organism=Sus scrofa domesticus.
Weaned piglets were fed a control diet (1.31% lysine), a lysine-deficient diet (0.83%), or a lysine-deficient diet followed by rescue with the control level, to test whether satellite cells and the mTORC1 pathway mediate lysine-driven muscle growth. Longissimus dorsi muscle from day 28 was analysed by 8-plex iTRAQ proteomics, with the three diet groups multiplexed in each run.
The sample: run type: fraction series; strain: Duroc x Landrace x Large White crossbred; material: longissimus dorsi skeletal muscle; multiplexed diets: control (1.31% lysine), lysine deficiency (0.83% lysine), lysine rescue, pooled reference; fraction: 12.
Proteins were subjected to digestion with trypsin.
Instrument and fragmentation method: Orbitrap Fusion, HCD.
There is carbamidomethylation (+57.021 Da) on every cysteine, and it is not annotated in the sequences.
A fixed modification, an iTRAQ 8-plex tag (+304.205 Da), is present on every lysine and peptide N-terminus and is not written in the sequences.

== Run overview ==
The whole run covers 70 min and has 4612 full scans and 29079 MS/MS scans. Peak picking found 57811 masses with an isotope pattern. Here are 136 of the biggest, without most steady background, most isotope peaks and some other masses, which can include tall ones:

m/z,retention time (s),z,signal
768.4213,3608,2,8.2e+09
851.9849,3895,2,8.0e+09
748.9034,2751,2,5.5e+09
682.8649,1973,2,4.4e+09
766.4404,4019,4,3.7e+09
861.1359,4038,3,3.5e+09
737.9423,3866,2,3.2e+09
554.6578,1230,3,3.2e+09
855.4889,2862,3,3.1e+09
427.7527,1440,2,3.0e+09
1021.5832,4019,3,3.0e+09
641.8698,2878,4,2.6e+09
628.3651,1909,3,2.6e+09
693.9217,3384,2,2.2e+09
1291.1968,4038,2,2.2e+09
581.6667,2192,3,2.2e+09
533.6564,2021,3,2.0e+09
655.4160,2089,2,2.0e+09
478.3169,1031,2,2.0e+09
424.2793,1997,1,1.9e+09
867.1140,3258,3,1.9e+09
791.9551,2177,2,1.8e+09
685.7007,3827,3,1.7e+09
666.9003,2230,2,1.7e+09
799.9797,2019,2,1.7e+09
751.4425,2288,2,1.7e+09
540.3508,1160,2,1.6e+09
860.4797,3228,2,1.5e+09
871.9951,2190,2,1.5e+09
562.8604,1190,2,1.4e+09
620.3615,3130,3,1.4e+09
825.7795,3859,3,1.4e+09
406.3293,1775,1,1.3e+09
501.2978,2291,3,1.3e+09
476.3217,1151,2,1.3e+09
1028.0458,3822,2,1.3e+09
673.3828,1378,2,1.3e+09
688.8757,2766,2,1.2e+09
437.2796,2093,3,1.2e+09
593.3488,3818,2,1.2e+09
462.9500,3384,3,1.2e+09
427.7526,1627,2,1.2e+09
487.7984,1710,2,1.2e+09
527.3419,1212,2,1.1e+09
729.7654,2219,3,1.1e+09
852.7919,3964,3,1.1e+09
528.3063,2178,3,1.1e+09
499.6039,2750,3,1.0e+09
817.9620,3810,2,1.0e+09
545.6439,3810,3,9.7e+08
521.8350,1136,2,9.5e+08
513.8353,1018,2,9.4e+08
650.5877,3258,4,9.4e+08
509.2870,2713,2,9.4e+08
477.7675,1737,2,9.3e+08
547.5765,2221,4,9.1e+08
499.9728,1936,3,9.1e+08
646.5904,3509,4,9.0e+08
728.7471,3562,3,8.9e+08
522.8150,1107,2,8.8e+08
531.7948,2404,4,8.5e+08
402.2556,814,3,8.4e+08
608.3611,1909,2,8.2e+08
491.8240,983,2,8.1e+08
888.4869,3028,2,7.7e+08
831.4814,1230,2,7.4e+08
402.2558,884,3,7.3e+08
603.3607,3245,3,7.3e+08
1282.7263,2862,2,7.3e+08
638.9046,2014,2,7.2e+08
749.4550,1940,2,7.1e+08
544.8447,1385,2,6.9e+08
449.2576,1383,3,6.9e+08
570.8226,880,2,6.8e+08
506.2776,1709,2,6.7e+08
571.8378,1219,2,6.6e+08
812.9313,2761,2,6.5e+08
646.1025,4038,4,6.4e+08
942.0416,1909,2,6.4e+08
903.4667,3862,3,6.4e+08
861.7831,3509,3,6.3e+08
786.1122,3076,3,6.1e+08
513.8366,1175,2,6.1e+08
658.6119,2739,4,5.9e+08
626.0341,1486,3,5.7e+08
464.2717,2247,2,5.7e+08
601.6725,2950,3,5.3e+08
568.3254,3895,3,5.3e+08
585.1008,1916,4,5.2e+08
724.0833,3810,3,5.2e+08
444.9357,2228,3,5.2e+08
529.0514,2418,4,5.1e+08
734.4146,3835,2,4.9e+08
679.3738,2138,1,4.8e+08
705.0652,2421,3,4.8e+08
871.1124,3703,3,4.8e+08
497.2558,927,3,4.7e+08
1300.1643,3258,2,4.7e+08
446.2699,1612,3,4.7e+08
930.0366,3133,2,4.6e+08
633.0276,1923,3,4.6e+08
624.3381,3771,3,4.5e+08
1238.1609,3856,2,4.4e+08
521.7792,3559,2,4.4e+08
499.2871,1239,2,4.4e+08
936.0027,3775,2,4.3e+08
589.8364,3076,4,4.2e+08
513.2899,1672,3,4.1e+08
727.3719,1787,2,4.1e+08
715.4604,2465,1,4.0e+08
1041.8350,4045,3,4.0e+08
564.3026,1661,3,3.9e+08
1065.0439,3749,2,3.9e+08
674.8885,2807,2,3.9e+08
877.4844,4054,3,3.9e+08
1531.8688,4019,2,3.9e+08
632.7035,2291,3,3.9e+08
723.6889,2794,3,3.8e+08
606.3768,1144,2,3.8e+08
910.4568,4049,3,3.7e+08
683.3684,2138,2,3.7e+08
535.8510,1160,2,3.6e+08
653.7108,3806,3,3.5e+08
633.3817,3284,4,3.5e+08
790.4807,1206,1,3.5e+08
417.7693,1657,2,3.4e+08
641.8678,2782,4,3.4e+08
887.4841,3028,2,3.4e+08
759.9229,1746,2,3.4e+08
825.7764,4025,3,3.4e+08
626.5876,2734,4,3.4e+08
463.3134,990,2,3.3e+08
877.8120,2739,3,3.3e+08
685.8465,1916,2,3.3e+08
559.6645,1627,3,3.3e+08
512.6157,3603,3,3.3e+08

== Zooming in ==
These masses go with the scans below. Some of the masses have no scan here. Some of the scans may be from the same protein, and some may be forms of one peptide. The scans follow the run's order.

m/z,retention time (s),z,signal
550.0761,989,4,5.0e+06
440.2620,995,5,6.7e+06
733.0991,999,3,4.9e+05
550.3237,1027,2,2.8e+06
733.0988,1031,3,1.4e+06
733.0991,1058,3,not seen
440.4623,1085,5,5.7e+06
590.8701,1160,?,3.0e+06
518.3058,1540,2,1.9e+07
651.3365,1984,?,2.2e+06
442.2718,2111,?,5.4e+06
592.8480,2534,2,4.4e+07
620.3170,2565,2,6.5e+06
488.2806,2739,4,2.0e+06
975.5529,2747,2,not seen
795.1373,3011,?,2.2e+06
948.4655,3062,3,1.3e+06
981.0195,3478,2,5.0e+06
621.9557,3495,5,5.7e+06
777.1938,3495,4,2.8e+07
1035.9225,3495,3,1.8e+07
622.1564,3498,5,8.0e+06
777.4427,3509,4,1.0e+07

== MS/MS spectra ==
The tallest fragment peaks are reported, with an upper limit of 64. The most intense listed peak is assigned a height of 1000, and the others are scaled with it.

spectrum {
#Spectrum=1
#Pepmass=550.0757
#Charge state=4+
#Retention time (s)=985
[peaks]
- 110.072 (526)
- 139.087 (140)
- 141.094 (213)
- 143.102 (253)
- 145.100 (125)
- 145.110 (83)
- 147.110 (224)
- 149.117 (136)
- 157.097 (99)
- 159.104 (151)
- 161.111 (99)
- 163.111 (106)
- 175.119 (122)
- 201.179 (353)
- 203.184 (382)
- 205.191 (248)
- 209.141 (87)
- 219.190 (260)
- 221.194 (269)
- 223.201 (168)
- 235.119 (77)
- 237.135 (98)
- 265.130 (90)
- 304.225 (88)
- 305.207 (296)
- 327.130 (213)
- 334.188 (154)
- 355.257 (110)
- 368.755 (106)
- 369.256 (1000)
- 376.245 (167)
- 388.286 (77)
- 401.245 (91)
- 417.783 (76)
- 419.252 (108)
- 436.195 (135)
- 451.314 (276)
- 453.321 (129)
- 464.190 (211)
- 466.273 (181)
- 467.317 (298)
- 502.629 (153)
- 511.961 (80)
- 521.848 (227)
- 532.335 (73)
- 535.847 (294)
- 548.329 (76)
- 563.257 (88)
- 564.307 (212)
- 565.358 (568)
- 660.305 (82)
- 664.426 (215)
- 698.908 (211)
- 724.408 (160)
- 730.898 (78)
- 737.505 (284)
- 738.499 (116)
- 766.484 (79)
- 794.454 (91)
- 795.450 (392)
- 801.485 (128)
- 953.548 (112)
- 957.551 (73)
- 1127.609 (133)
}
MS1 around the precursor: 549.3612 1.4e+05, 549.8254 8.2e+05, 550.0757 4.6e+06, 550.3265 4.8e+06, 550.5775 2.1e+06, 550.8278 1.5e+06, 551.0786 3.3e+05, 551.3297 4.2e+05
Sequence: KPVHPNDHVNK
Assignment confidence: 0.99
Source protein: Fumarate hydratase, mitochondrial (FH, P10173)
Explained peaks: Imm-H = 110.072, internal-PND = 327.130, internal-PVH = 334.188, b(1) 2+ = 369.256, y(4) 2+ = 401.245, b(2) 2+ = 417.783, y(1) = 451.314, internal-HPND = 464.190, b(7) 3+ = 466.273, b(3) 2+ = 467.317, b(8) 3+ = 511.961, b(4) 2+ = 535.847, y(2)-NH3 = 548.329, internal-PNDHV = 563.257, y(7) 2+ = 564.307, y(2) = 565.358, internal-PVHPND = 660.305, y(3) = 664.426, b(7) 2+ = 698.908, y(10) 2+ = 730.898, b(1) = 737.505, y(4) = 801.485, y(7) = 1127.609

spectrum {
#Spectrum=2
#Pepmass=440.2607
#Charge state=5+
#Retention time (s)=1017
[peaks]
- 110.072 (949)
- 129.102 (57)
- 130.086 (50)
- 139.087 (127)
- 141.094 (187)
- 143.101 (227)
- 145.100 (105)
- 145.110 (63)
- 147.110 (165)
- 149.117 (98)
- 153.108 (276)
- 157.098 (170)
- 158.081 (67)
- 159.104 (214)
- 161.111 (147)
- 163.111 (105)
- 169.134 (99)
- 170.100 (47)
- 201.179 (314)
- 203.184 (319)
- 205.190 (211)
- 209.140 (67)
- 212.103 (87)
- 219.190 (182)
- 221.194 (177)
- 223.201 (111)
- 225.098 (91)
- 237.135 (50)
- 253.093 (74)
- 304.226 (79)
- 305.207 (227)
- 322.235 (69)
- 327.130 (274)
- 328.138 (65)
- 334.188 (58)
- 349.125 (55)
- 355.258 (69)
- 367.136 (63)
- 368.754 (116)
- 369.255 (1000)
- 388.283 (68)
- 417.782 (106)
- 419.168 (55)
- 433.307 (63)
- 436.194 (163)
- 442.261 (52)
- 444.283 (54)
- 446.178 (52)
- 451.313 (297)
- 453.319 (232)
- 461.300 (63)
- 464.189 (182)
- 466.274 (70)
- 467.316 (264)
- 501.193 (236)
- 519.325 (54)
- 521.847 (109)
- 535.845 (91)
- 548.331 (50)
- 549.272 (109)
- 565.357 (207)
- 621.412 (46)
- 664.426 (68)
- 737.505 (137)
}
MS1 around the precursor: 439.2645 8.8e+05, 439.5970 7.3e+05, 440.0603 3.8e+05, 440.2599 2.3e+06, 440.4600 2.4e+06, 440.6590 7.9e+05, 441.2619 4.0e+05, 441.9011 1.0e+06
Same neutral mass as scan 1, at another charge. The peaks in common include scan 1's b(1) 2+, b(2) 2+, b(3) 2+, b(4) 2+, b(7) 3+, y(1), y(2) and y(3).
Sequence: KPVHPNDHVNK
Assignment confidence: 0.99
Source protein: Fumarate hydratase, mitochondrial (FH, P10173)
Explained peaks: Imm-H = 110.072, cleaved tag = 305.207, b(1) 2+ = 369.255, b(2) 2+ = 417.782, y(1)-H2O = 433.307, y(1) = 451.313, b(7) 3+ = 466.274, b(3) 2+ = 467.316, b(4) 2+ = 535.845, y(2)-NH3 = 548.331, y(2) = 565.357, y(3) = 664.426, b(1) = 737.505

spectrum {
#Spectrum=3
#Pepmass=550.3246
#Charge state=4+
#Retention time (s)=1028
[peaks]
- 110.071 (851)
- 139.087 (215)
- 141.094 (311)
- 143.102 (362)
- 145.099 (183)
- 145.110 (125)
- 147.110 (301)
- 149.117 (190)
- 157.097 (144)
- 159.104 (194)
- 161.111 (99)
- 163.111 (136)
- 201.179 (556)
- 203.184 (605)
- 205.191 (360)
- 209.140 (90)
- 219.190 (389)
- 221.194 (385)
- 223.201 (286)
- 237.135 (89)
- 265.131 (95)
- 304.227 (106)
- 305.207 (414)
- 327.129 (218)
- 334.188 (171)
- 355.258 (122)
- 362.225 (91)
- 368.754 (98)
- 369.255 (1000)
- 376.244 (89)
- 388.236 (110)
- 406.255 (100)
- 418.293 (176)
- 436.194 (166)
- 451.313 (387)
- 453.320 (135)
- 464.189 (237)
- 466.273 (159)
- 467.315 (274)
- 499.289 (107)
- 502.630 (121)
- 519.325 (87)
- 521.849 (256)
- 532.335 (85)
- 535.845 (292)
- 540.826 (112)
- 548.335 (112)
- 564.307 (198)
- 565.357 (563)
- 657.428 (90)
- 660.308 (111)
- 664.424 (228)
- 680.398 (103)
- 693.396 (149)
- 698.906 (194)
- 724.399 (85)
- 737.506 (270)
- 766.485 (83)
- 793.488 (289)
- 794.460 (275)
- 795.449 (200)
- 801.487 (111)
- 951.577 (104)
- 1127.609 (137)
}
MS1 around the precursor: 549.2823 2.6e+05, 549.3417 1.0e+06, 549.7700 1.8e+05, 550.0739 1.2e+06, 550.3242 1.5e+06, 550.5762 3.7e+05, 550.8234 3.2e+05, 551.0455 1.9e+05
Sequence: KPVHPNDHVNK selected as M+1
Assignment confidence: 0.99
Source protein: Fumarate hydratase, mitochondrial (FH, P10173)
Explained peaks: Imm-H = 110.071, cleaved tag = 305.207, internal-PND = 327.129, b(1) 2+ = 369.255, y(1) = 451.313, b(7) 3+ = 466.273, b(3) 2+ = 467.315, b(4) 2+ = 535.845, y(2)-NH3 = 548.335, y(7) 2+ = 564.307, y(2) = 565.357, internal-PVHPND = 660.308, y(3) = 664.424, b(7) 2+ = 698.906, b(1) = 737.506, y(4) = 801.487, y(7) = 1127.609

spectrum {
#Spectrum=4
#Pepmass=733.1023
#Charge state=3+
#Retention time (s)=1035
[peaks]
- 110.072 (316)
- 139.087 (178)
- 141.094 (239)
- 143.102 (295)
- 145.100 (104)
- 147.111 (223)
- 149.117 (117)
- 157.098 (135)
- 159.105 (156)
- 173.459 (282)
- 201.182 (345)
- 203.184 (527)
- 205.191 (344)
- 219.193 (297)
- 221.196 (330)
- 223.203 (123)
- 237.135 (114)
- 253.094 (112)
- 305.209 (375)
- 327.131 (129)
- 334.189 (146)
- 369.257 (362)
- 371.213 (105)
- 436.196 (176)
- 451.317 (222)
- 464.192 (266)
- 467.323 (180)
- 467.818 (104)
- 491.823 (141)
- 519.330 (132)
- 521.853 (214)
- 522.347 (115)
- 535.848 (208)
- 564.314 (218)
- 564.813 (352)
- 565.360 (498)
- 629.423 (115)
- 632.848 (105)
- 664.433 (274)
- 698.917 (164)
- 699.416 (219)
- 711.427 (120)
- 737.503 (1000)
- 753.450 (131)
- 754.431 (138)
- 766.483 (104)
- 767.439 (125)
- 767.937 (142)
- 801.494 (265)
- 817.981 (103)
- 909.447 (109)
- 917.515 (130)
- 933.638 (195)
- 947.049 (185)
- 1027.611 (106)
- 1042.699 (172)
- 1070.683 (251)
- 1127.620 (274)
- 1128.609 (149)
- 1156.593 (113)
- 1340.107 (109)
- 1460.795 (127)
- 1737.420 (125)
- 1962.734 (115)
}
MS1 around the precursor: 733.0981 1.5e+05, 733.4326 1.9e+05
The same neutral mass as scan 1, in a different charge state. The peaks in common include scan 1's b(4) 2+, b(7) 2+, y(1), y(2), y(3), y(4), y(7) and y(7) 2+.
Sequence: KPVHPNDHVNK
Assignment confidence: 0.99
Source protein: Fumarate hydratase, mitochondrial (FH, P10173)
Explained peaks: Imm-H = 110.072, internal-PND = 327.131, internal-PVH = 334.189, b(1) 2+ = 369.257, y(1) = 451.317, internal-HPND = 464.192, b(3) 2+ = 467.323, b(4) 2+ = 535.848, y(7) 2+ = 564.314, y(2) = 565.360, y(8) 2+ = 632.848, y(3) = 664.433, b(7) 2+ = 698.917, b(7) 2+ isotope = 699.416, b(1) = 737.503, b(8) 2+ = 767.439, b(8) 2+ isotope = 767.937, y(4) = 801.494, b(3) = 933.638, a(4) = 1042.699, b(4) = 1070.683, y(7) = 1127.620, y(10) = 1460.795

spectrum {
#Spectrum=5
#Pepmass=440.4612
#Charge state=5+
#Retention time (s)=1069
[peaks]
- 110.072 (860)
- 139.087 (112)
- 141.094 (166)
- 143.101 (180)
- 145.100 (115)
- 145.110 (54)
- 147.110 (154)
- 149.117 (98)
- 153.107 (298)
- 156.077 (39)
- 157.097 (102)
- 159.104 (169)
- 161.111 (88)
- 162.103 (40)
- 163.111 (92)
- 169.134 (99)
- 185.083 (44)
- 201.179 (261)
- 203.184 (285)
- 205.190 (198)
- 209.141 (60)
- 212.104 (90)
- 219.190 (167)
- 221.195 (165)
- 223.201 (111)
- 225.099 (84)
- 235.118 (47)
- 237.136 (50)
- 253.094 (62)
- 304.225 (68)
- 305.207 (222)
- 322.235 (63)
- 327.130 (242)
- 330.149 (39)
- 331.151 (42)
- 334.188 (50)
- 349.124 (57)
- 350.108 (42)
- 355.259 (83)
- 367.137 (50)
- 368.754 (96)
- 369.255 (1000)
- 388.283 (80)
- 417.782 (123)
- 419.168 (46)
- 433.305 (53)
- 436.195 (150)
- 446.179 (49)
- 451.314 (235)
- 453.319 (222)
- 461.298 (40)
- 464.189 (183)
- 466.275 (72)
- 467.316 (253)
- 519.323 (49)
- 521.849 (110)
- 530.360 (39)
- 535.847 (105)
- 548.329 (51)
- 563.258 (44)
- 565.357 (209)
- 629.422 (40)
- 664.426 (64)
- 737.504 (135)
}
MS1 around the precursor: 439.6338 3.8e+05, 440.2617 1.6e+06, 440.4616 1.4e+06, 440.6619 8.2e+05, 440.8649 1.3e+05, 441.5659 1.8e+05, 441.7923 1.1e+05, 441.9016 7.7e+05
Compared with scan 4, this peptide measures about 0.98 Da heavier. The peaks in common include scan 4's b(1), b(1) 2+, b(3) 2+, b(4) 2+, y(1), y(2) and y(3).
Sequence: KPVHPN[Deamidated]DHVNK
Assignment confidence: 0.60
Other possibilities: KPVHPNDHVNK selected as M+1 (0.30)
Either deamidation, or the instrument picked a heavier isotope.
Source protein: Fumarate hydratase, mitochondrial (FH, P10173)
Explained peaks under the best match: Imm-H = 110.072, cleaved tag = 305.207, b(1) 2+ = 369.255, b(2) 2+ = 417.782, y(1)-H2O = 433.305, y(1) = 451.314, b(3) 2+ = 467.316, b(4) 2+ = 535.847, y(2)-NH3 = 548.329, y(2) = 565.357, y(3) = 664.426, b(1) = 737.504

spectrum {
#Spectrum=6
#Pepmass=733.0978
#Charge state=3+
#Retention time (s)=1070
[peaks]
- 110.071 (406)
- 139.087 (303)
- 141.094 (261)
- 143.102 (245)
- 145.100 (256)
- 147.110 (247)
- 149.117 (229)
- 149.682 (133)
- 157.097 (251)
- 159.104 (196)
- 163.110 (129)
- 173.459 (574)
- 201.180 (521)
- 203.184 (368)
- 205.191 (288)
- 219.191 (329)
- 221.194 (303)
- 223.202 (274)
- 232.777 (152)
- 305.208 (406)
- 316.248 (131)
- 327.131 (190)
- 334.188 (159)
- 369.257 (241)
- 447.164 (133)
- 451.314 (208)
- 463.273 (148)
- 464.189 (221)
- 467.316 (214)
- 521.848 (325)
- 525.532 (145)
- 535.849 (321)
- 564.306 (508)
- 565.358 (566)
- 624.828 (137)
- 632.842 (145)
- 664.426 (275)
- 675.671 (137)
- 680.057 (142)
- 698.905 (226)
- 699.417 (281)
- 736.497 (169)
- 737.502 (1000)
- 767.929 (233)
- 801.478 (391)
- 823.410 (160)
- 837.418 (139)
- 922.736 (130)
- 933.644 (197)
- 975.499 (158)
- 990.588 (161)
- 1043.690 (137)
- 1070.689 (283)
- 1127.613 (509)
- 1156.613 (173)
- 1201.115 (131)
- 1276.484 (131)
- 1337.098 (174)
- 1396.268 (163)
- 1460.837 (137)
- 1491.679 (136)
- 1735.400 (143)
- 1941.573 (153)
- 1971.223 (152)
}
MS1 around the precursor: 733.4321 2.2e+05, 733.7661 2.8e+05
Same neutral mass as scan 1, in a different charge state. Recurring here: scan 1's b(4) 2+, b(7) 2+, y(1), y(2), y(3), y(4), y(7) and y(7) 2+.
Sequence: KPVHPNDHVNK
Assignment confidence: 0.99
Source protein: Fumarate hydratase, mitochondrial (FH, P10173)
Explained peaks: Imm-H = 110.071, internal-PND = 327.131, internal-PVH = 334.188, b(1) 2+ = 369.257, y(1) = 451.314, internal-HPND = 464.189, b(3) 2+ = 467.316, b(4) 2+ = 535.849, y(7) 2+ = 564.306, y(2) = 565.358, y(8) 2+ = 632.842, y(3) = 664.426, b(7) 2+ = 698.905, b(1) = 737.502, y(4) = 801.478, b(3) = 933.644, b(4) = 1070.689, y(7) = 1127.613

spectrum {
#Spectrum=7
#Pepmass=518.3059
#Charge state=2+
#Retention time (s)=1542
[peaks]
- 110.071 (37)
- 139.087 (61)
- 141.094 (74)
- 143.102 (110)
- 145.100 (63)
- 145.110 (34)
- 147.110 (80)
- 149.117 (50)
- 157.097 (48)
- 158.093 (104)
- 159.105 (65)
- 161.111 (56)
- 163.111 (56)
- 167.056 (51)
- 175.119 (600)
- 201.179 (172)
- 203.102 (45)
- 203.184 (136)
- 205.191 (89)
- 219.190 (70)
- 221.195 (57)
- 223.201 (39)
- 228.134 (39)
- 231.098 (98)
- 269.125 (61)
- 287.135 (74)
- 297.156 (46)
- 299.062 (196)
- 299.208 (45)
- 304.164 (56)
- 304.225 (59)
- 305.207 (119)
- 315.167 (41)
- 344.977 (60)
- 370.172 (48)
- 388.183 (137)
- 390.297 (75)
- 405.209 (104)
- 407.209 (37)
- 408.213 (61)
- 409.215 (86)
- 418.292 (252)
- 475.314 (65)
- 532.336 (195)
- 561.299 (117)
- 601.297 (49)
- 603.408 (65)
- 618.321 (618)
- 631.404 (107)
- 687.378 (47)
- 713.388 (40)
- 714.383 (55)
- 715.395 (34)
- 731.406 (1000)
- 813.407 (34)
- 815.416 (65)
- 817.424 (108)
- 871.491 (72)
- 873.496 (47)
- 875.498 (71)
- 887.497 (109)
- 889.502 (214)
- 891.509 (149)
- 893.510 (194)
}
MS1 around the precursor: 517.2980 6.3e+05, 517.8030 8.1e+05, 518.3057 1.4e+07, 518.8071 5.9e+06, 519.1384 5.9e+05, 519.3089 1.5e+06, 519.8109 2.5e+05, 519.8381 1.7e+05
Sequence: IGGVTER
Assignment confidence: 0.98
Source protein: Fumarate hydratase, mitochondrial (FH, P10173)
Explained peaks: y(1)-NH3 = 158.093, y(1) = 175.119, y(2)-NH3 = 287.135, y(2) = 304.164, internal-GGVT = 315.167, y(3)-NH3 = 388.183, a(1) = 390.297, y(3) = 405.209, b(1) = 418.292, b(2) = 475.314, b(3) = 532.336, y(5) = 561.299, y(6)-NH3 = 601.297, y(6) = 618.321, b(4) = 631.404

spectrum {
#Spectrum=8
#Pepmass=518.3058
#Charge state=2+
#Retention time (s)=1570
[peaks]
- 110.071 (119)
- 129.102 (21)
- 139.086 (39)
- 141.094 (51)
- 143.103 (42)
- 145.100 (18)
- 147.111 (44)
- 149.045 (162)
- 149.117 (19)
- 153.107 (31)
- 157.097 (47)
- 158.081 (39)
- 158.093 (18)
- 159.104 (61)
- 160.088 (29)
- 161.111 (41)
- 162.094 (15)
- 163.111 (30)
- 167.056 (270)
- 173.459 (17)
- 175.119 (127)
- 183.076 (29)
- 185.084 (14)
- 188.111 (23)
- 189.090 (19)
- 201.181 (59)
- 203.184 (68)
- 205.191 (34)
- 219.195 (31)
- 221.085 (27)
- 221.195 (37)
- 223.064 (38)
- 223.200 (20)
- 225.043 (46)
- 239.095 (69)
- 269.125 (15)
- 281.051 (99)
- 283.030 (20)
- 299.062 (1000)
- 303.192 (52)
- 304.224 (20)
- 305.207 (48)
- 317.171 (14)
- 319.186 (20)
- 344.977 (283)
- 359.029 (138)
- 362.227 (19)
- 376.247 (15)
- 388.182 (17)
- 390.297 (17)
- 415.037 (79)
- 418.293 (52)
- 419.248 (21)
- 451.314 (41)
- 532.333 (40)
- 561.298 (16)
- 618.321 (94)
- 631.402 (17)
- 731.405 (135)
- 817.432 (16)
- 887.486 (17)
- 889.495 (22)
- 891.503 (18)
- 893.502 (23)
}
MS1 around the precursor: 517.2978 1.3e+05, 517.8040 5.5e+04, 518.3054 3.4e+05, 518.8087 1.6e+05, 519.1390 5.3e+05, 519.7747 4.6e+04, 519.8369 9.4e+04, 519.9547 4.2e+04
Same precursor as scan 7 and at about the same time. Recurring here: that scan's b(1), b(3), b(4), y(1), y(5) and y(6).
Sequence: IGGVTER
Assignment confidence: 0.90
Source protein: Fumarate hydratase, mitochondrial (FH, P10173)
Explained peaks: y(1)-NH3 = 158.093, y(1) = 175.119, y(3)-NH3 = 388.182, a(1) = 390.297, b(1) = 418.293, b(3) = 532.333, y(5) = 561.298, y(6) = 618.321, b(4) = 631.402

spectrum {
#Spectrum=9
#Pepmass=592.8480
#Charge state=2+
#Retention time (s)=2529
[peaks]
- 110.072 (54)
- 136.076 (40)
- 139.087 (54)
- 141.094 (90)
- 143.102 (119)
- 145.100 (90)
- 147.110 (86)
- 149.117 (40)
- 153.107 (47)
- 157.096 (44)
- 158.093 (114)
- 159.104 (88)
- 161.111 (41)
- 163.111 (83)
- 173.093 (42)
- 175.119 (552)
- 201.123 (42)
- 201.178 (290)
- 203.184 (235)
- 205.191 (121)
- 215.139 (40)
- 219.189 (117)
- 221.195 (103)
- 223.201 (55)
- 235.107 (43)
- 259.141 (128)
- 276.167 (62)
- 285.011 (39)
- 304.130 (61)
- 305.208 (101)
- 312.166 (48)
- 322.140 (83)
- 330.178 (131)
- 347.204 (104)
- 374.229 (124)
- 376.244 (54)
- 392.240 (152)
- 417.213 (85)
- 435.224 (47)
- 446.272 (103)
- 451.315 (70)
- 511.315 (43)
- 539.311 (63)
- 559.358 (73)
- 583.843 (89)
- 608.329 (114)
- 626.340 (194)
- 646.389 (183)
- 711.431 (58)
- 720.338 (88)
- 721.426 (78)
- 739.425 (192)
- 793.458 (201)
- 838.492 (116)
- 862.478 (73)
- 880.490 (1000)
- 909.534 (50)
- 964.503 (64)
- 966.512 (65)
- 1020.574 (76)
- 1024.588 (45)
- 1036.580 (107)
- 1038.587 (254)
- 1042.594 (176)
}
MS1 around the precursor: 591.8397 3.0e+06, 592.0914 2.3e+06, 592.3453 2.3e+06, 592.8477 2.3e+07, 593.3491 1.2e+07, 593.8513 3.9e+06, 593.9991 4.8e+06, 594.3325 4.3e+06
Sequence: SFSLVATR
Assignment confidence: 0.99
Source protein: Tropomodulin 4 (TMOD4, A0A286ZL64)
Explained peaks: y(1)-NH3 = 158.093, y(1) = 175.119, y(2)-NH3 = 259.141, y(2) = 276.167, y(3)-NH3 = 330.178, y(3) = 347.204, b(1) = 392.240, y(4) = 446.272, a(2) = 511.315, b(2) = 539.311, y(5) = 559.358, precursor-H2O 2+ = 583.843, b(3)-H2O = 608.329, b(3) = 626.340, y(6) = 646.389, a(4) = 711.431, b(4)-H2O = 721.426, b(4) = 739.425, y(7) = 793.458, b(5) = 838.492, b(6) = 909.534

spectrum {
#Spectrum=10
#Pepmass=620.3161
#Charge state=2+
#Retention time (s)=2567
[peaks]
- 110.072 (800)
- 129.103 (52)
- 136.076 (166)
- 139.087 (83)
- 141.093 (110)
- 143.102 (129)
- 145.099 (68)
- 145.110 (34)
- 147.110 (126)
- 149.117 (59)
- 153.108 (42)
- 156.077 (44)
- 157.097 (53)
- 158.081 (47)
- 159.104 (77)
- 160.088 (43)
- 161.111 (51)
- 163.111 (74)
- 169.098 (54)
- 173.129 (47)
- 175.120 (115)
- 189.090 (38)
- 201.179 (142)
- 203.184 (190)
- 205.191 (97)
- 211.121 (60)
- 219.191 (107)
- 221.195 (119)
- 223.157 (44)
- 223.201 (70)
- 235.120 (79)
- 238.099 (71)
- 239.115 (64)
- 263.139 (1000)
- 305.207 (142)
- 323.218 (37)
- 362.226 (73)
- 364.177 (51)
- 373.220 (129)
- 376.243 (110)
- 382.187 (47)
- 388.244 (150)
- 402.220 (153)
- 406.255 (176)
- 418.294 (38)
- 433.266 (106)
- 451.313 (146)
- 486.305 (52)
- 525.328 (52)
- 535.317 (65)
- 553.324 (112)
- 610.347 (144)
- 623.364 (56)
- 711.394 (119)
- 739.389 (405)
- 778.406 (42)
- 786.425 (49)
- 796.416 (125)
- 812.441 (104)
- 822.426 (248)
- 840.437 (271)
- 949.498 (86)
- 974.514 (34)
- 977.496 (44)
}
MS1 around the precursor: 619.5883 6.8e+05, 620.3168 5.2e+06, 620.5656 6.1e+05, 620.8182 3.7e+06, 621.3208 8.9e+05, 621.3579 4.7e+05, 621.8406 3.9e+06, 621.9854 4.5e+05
Sequence: TFGETHPF
Assignment confidence: 0.98
Source protein: Leukotriene A(4) hydrolase (AmpT, E0D7H7)
Explained peaks: Imm-H = 110.072, internal-HP = 235.120, y(2) = 263.139, y(3)-H2O = 382.187, b(1) = 406.255, a(2) = 525.328, b(2)-H2O = 535.317, b(2) = 553.324, b(3) = 610.347, a(4) = 711.394, b(4) = 739.389, a(5) = 812.441, b(5)-H2O = 822.426, b(5) = 840.437, a(6) = 949.498, b(6) = 977.496

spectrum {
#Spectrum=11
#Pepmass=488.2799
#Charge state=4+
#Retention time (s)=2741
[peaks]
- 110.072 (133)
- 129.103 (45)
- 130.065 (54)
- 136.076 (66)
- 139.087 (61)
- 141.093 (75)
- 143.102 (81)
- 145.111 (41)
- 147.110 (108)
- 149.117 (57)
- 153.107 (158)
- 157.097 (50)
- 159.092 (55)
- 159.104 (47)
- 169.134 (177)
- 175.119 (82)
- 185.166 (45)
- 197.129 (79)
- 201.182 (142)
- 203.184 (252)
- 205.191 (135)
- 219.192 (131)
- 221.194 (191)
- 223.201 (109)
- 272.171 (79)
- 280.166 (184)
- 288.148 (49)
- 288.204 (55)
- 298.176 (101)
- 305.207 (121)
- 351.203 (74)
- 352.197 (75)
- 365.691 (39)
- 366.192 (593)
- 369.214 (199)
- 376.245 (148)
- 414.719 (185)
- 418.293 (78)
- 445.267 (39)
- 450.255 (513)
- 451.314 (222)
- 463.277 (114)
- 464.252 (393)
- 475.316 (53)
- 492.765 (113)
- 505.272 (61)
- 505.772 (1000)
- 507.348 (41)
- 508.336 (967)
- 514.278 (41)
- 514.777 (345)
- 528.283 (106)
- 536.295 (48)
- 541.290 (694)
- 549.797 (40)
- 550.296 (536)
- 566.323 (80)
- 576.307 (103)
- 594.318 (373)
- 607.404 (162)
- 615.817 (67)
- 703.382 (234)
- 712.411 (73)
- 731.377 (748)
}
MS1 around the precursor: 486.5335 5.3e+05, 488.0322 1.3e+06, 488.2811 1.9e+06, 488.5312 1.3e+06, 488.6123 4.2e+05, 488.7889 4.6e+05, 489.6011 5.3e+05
Sequence: ASMHPVTAMLVGK
Assignment confidence: 0.99
Source protein: Leukotriene A(4) hydrolase (AmpT, E0D7H7)
Explained peaks: Imm-H = 110.072, internal-VG-CO = 129.103, internal-VG = 157.097, internal-PV-CO = 169.134, internal-PV = 197.129, internal-PVT-H2O = 280.166, internal-PVT = 298.176, b(4) 2+ = 366.192, internal-PVTA = 369.214, b(1) = 376.245, b(5) 2+ = 414.719, b(2)-H2O = 445.267, y(1) = 451.314, b(2) = 463.277, b(6) 2+ = 464.252, b(7)-H2O 2+ = 505.772, y(2) = 508.336, b(7) 2+ = 514.777, b(8)-H2O 2+ = 541.290, b(8) 2+ = 550.296, a(3) = 566.323, b(3)-H2O = 576.307, b(3) = 594.318, y(3) = 607.404, b(9) 2+ = 615.817, a(4) = 703.382, b(4) = 731.377

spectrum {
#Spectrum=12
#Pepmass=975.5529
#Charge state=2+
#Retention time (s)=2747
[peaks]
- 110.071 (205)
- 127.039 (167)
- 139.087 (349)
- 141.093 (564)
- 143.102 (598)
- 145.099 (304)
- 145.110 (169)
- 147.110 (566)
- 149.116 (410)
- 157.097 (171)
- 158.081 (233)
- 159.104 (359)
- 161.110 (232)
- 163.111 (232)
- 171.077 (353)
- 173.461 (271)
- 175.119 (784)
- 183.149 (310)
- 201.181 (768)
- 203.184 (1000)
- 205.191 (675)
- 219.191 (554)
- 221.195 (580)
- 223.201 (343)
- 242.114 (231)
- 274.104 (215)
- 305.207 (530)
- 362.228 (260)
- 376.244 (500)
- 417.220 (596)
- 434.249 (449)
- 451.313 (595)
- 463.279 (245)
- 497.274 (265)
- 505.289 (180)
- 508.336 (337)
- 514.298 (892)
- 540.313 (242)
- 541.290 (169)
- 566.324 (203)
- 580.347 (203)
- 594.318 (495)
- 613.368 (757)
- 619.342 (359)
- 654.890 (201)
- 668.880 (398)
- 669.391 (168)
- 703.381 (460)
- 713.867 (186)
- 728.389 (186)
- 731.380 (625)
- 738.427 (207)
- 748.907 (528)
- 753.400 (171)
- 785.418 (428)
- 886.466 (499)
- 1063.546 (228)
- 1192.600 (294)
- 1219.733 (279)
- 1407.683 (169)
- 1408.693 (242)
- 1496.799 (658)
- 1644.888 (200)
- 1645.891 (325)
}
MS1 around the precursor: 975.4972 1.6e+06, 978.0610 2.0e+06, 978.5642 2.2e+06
The same neutral mass as scan 11, at another charge and at about the same time. Shared peaks include scan 11's b(1), b(2), b(3), b(4), y(1) and y(2).
Sequence: ASMHPVTAMLVGK
Assignment confidence: 0.90
Source protein: Leukotriene A(4) hydrolase (AmpT, E0D7H7)
Explained peaks: Imm-H = 110.071, b(1) = 376.244, y(1) = 451.313, b(2) = 463.279, y(2) = 508.336, b(8)-H2O 2+ = 541.290, a(3) = 566.324, b(3) = 594.318, a(4) = 703.381, b(4) = 731.380, y(9) = 1219.733

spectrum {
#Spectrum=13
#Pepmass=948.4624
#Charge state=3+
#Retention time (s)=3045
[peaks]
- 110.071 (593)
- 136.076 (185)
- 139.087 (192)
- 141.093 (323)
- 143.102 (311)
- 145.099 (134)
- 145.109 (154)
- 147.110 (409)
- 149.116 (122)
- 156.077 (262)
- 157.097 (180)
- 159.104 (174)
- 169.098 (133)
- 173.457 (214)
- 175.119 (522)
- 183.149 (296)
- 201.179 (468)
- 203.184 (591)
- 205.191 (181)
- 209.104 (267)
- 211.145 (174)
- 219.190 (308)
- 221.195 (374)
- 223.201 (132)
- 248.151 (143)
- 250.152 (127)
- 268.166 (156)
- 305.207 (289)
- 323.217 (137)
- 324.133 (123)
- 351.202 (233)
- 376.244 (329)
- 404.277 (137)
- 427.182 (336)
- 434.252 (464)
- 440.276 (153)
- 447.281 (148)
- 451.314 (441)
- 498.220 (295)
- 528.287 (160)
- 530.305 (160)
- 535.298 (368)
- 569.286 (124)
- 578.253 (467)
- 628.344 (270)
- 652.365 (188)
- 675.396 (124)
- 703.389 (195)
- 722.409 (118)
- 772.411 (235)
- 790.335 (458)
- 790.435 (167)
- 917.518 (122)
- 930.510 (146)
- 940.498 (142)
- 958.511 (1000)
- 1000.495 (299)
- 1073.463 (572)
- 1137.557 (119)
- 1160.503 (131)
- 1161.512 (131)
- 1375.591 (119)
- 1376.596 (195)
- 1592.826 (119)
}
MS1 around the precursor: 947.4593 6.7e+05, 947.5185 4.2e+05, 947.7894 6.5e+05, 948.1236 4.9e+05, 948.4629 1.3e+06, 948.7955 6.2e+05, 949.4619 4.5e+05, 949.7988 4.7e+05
Sequence: ETPASPAPIGTAAGGTSPWPDSNSDR
Assignment confidence: 0.90
Source protein: Mitochondrial antiviral-signaling protein (MAVS, A0A8D0UVT4)
Explained peaks: y(1) = 175.119, internal-PIG = 268.166, b(1) = 434.252, b(2) = 535.298, y(5) = 578.253, a(4) = 675.396, b(4) = 703.389, b(5)-H2O = 772.411, y(7) = 790.335, b(5) = 790.435, b(7)-H2O = 940.498, b(7) = 958.511, y(9) = 1073.463, y(10) = 1160.503, y(10) isotope = 1161.512, y(13) = 1375.591, y(13) isotope = 1376.596

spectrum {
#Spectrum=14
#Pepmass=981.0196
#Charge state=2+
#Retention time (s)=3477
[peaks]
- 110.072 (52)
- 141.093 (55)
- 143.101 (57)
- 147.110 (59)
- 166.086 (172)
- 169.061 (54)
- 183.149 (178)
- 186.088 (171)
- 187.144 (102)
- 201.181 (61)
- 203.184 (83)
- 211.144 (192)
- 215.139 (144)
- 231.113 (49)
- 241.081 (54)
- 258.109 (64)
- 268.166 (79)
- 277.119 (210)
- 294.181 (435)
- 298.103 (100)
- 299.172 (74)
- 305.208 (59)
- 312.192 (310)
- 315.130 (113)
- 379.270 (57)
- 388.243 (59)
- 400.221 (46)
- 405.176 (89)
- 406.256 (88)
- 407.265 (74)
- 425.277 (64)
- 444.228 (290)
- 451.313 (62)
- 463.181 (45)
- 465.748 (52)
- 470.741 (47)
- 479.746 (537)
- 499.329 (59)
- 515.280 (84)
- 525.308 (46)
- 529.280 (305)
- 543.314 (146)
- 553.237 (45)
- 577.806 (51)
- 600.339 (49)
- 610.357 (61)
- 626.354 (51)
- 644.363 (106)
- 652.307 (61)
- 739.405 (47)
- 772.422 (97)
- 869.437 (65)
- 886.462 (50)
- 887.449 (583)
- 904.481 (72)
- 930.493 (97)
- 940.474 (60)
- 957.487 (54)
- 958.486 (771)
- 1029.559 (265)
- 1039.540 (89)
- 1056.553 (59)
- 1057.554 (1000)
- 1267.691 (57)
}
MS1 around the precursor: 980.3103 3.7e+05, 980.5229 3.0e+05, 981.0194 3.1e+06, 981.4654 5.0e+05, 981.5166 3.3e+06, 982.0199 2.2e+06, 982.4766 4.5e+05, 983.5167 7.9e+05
Sequence: THTQDAVPLTLGQEF
Assignment confidence: 0.99
Source protein: Fumarate hydratase, mitochondrial (FH, P10173)
Explained peaks: Imm-H = 110.072, y(1) = 166.086, internal-PL-CO = 183.149, internal-GQ = 186.088, internal-LT-CO = 187.144, internal-PL = 211.144, internal-LT = 215.139, internal-QE = 258.109, internal-AVP = 268.166, y(2)-H2O = 277.119, internal-PLT-H2O = 294.181, internal-LGQ = 299.172, internal-PLT = 312.192, internal-QDA = 315.130, y(3)-H2O = 405.176, b(1) = 406.256, internal-PLTL = 425.277, y(4)-NH3 = 463.181, b(2)-H2O = 525.308, b(7) 2+ = 529.280, b(2) = 543.314, b(8) 2+ = 577.806, internal-PLTLGQ = 610.357, b(3)-H2O = 626.354, b(3) = 644.363, b(4) = 772.422, b(5)-H2O = 869.437, y(8)-H2O = 886.462, b(5) = 887.449, y(8) = 904.481, a(6) = 930.493, b(6)-H2O = 940.474, b(6) = 958.486, a(7) = 1029.559, b(7)-H2O = 1039.540, b(7) = 1057.554, b(9) = 1267.691

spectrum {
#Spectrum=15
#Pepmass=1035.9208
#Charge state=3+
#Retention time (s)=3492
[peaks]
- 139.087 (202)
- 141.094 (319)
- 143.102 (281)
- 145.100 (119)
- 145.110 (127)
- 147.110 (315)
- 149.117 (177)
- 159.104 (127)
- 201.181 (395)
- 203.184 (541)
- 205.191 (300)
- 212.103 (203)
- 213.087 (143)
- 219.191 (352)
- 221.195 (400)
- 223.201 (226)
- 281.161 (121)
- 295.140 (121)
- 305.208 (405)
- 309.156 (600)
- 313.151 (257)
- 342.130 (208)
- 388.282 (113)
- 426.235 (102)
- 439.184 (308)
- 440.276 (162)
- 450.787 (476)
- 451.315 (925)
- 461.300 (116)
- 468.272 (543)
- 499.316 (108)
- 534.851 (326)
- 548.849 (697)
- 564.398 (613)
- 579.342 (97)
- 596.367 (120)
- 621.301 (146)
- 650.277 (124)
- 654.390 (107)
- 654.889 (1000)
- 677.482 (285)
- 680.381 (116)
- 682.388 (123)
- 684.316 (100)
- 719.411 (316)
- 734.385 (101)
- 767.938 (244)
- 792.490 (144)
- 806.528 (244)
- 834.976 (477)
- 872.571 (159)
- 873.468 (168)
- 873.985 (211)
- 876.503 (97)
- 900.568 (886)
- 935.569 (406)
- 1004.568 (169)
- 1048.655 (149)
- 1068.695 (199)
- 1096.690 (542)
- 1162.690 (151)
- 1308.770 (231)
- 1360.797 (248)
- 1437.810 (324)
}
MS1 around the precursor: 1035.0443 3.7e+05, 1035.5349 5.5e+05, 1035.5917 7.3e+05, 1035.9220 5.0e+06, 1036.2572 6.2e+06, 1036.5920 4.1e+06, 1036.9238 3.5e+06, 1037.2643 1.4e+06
Sequence: YKPVPDEPPNPTNIEEILK
Assignment confidence: 0.99
Source protein: Tropomodulin 4 (TMOD4, A0A286ZL64)
Explained peaks: internal-PN = 212.103, internal-PD = 213.087, internal-NPT-H2O = 295.140, internal-PPN = 309.156, internal-NPT = 313.151, internal-PDE = 342.130, internal-PTNI = 426.235, a(1) = 440.276, b(2) 2+ = 450.787, y(1) = 451.315, b(1) = 468.272, b(3) 2+ = 499.316, b(4) 2+ = 548.849, y(2) = 564.398, internal-PDEPPN = 650.277, b(6) 2+ = 654.889, y(3) = 677.482, internal-PTNIEE = 684.316, b(7) 2+ = 719.411, b(8) 2+ = 767.938, y(4) = 806.528, y(12) 2+ = 834.976, a(2) = 872.571, b(2) = 900.568, y(5) = 935.569, y(6) = 1048.655, a(4) = 1068.695, b(4) = 1096.690, y(7) = 1162.690, b(6) = 1308.770, y(9) = 1360.797, b(7) = 1437.810

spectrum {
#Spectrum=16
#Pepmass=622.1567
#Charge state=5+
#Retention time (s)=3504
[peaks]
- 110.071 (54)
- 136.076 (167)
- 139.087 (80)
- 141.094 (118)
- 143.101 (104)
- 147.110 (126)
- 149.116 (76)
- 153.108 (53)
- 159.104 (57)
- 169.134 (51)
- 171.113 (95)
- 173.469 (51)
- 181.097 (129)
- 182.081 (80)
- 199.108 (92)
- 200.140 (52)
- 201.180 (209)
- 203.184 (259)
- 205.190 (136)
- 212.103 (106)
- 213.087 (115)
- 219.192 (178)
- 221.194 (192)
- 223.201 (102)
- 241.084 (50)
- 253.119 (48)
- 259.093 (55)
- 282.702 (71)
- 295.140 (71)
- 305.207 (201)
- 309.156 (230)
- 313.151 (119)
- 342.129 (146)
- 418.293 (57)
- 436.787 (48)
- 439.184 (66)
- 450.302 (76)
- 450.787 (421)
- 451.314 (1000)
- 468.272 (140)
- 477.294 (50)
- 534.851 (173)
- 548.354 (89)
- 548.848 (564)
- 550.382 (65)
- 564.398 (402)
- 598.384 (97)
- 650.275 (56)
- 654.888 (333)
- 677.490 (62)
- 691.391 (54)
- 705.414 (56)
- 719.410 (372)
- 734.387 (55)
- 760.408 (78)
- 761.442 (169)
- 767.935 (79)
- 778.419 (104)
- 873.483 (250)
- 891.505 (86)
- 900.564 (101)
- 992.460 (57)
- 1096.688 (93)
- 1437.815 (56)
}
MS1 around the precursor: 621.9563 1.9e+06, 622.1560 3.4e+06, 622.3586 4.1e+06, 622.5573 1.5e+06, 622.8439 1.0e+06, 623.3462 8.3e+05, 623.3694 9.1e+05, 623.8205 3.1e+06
Sequence: YKPVPDEPPNPTNIEEILK selected as M+1
Assignment confidence: 0.90
Other possibilities: YKPVPDEPPNPTN[Deamidated]IEEILK (0.05)
Either deamidation, or the instrument picked a heavier isotope.
Source protein: Tropomodulin 4 (TMOD4, A0A286ZL64)
Explained peaks under the best match: Imm-Y = 136.076, internal-PT-CO = 171.113, internal-PT-H2O = 181.097, internal-PT = 199.108, internal-PN = 212.103, internal-PD = 213.087, y(2) 2+ = 282.702, internal-NPT-H2O = 295.140, internal-PPN = 309.156, internal-NPT = 313.151, internal-PDE = 342.129, b(2) 2+ = 450.787, y(1) = 451.314, b(1) = 468.272, b(4) 2+ = 548.848, y(2) = 564.398, internal-PDEPPN = 650.275, b(6) 2+ = 654.888, b(7) 2+ = 719.410, b(8) 2+ = 767.935, b(10) 2+ = 873.483, b(2) = 900.564, b(4) = 1096.688, b(7) = 1437.815

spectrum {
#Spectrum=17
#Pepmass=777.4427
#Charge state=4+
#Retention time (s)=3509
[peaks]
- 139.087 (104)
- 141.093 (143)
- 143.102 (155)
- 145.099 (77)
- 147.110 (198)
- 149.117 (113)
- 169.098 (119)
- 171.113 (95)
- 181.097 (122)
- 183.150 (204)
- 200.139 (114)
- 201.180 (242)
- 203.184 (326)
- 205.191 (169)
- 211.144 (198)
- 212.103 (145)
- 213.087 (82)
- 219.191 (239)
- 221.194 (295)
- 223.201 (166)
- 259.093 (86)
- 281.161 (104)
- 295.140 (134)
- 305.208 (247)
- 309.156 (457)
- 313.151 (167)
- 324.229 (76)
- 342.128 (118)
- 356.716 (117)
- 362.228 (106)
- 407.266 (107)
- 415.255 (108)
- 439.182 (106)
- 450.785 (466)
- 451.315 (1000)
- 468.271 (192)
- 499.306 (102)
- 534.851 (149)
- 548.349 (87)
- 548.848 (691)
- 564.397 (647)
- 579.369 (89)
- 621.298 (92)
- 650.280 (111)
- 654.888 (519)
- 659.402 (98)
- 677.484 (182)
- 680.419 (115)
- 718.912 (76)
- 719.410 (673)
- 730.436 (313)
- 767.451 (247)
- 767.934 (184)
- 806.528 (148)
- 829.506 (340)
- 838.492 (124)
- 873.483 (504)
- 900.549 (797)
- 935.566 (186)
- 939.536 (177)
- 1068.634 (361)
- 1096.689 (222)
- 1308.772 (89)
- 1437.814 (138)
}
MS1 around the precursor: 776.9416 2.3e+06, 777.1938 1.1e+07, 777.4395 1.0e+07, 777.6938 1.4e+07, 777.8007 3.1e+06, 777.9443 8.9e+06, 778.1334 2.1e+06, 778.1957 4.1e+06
Sequence: YKPVPDEPPNPTNIEEILK selected as M+1
Assignment confidence: 0.90
Other possibilities: YKPVPDEPPNPTN[Deamidated]IEEILK (0.05)
Either deamidation, or the instrument picked a heavier isotope.
Source protein: Tropomodulin 4 (TMOD4, A0A286ZL64)
Explained peaks under the best match: internal-PN = 212.103, internal-PD = 213.087, internal-EE = 259.093, internal-NPT-H2O = 295.140, internal-PPN = 309.156, internal-NPT = 313.151, internal-PDE = 342.128, internal-PDEP = 439.182, b(2) 2+ = 450.785, y(1) = 451.315, b(1) = 468.271, b(4) 2+ = 548.848, y(2) = 564.397, internal-PPNPTN = 621.298, b(6) 2+ = 654.888, y(3) = 677.484, b(7) 2+ = 719.410, b(8) 2+ = 767.934, y(4) = 806.528, b(10) 2+ = 873.483, y(5) = 935.566, b(4) = 1096.689, b(6) = 1308.772, b(7) = 1437.814

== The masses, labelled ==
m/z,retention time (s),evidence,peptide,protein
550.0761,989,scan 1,KPVHPNDHVNK,FH
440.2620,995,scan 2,KPVHPNDHVNK,FH
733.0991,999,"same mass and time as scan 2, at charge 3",KPVHPNDHVNK,FH
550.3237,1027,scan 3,KPVHPNDHVNK selected as M+1,FH
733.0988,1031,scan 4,KPVHPNDHVNK,FH
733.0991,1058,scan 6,KPVHPNDHVNK,FH
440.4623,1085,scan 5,KPVHPN[Deamidated]DHVNK (uncertain),FH
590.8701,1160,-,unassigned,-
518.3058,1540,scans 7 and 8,IGGVTER,FH
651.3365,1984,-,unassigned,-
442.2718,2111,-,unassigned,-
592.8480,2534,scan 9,SFSLVATR,TMOD4
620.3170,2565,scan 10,TFGETHPF,AmpT
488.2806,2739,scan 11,ASMHPVTAMLVGK,AmpT
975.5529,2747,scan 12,ASMHPVTAMLVGK,AmpT
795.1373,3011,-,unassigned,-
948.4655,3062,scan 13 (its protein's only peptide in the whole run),ETPASPAPIGTAAGGTSPWPDSNSDR,MAVS (rests on one peptide)
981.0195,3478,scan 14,THTQDAVPLTLGQEF,FH
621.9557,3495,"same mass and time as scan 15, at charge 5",YKPVPDEPPNPTNIEEILK,TMOD4
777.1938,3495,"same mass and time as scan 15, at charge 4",YKPVPDEPPNPTNIEEILK,TMOD4
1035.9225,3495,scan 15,YKPVPDEPPNPTNIEEILK,TMOD4
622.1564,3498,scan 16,YKPVPDEPPNPTNIEEILK selected as M+1,TMOD4
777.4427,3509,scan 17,YKPVPDEPPNPTNIEEILK selected as M+1,TMOD4

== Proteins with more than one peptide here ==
- Scans 1, 2, 3, 4, 5, 6, 7, 8 and 14: 3 peptides of Fumarate hydratase, mitochondrial (FH, P10173). These scans cover residues 83-89, 175-185 and 236-250 of its 512 residues.
- Scans 9, 15, 16 and 17: 2 peptides of Tropomodulin 4 (TMOD4, A0A286ZL64). These scans cover residues 170-188 and 228-235 of its 345 residues.
- Scans 10, 11 and 12: 2 peptides of Leukotriene A(4) hydrolase (AmpT, E0D7H7). These scans cover residues 356-363 and 594-606 of its 611 residues.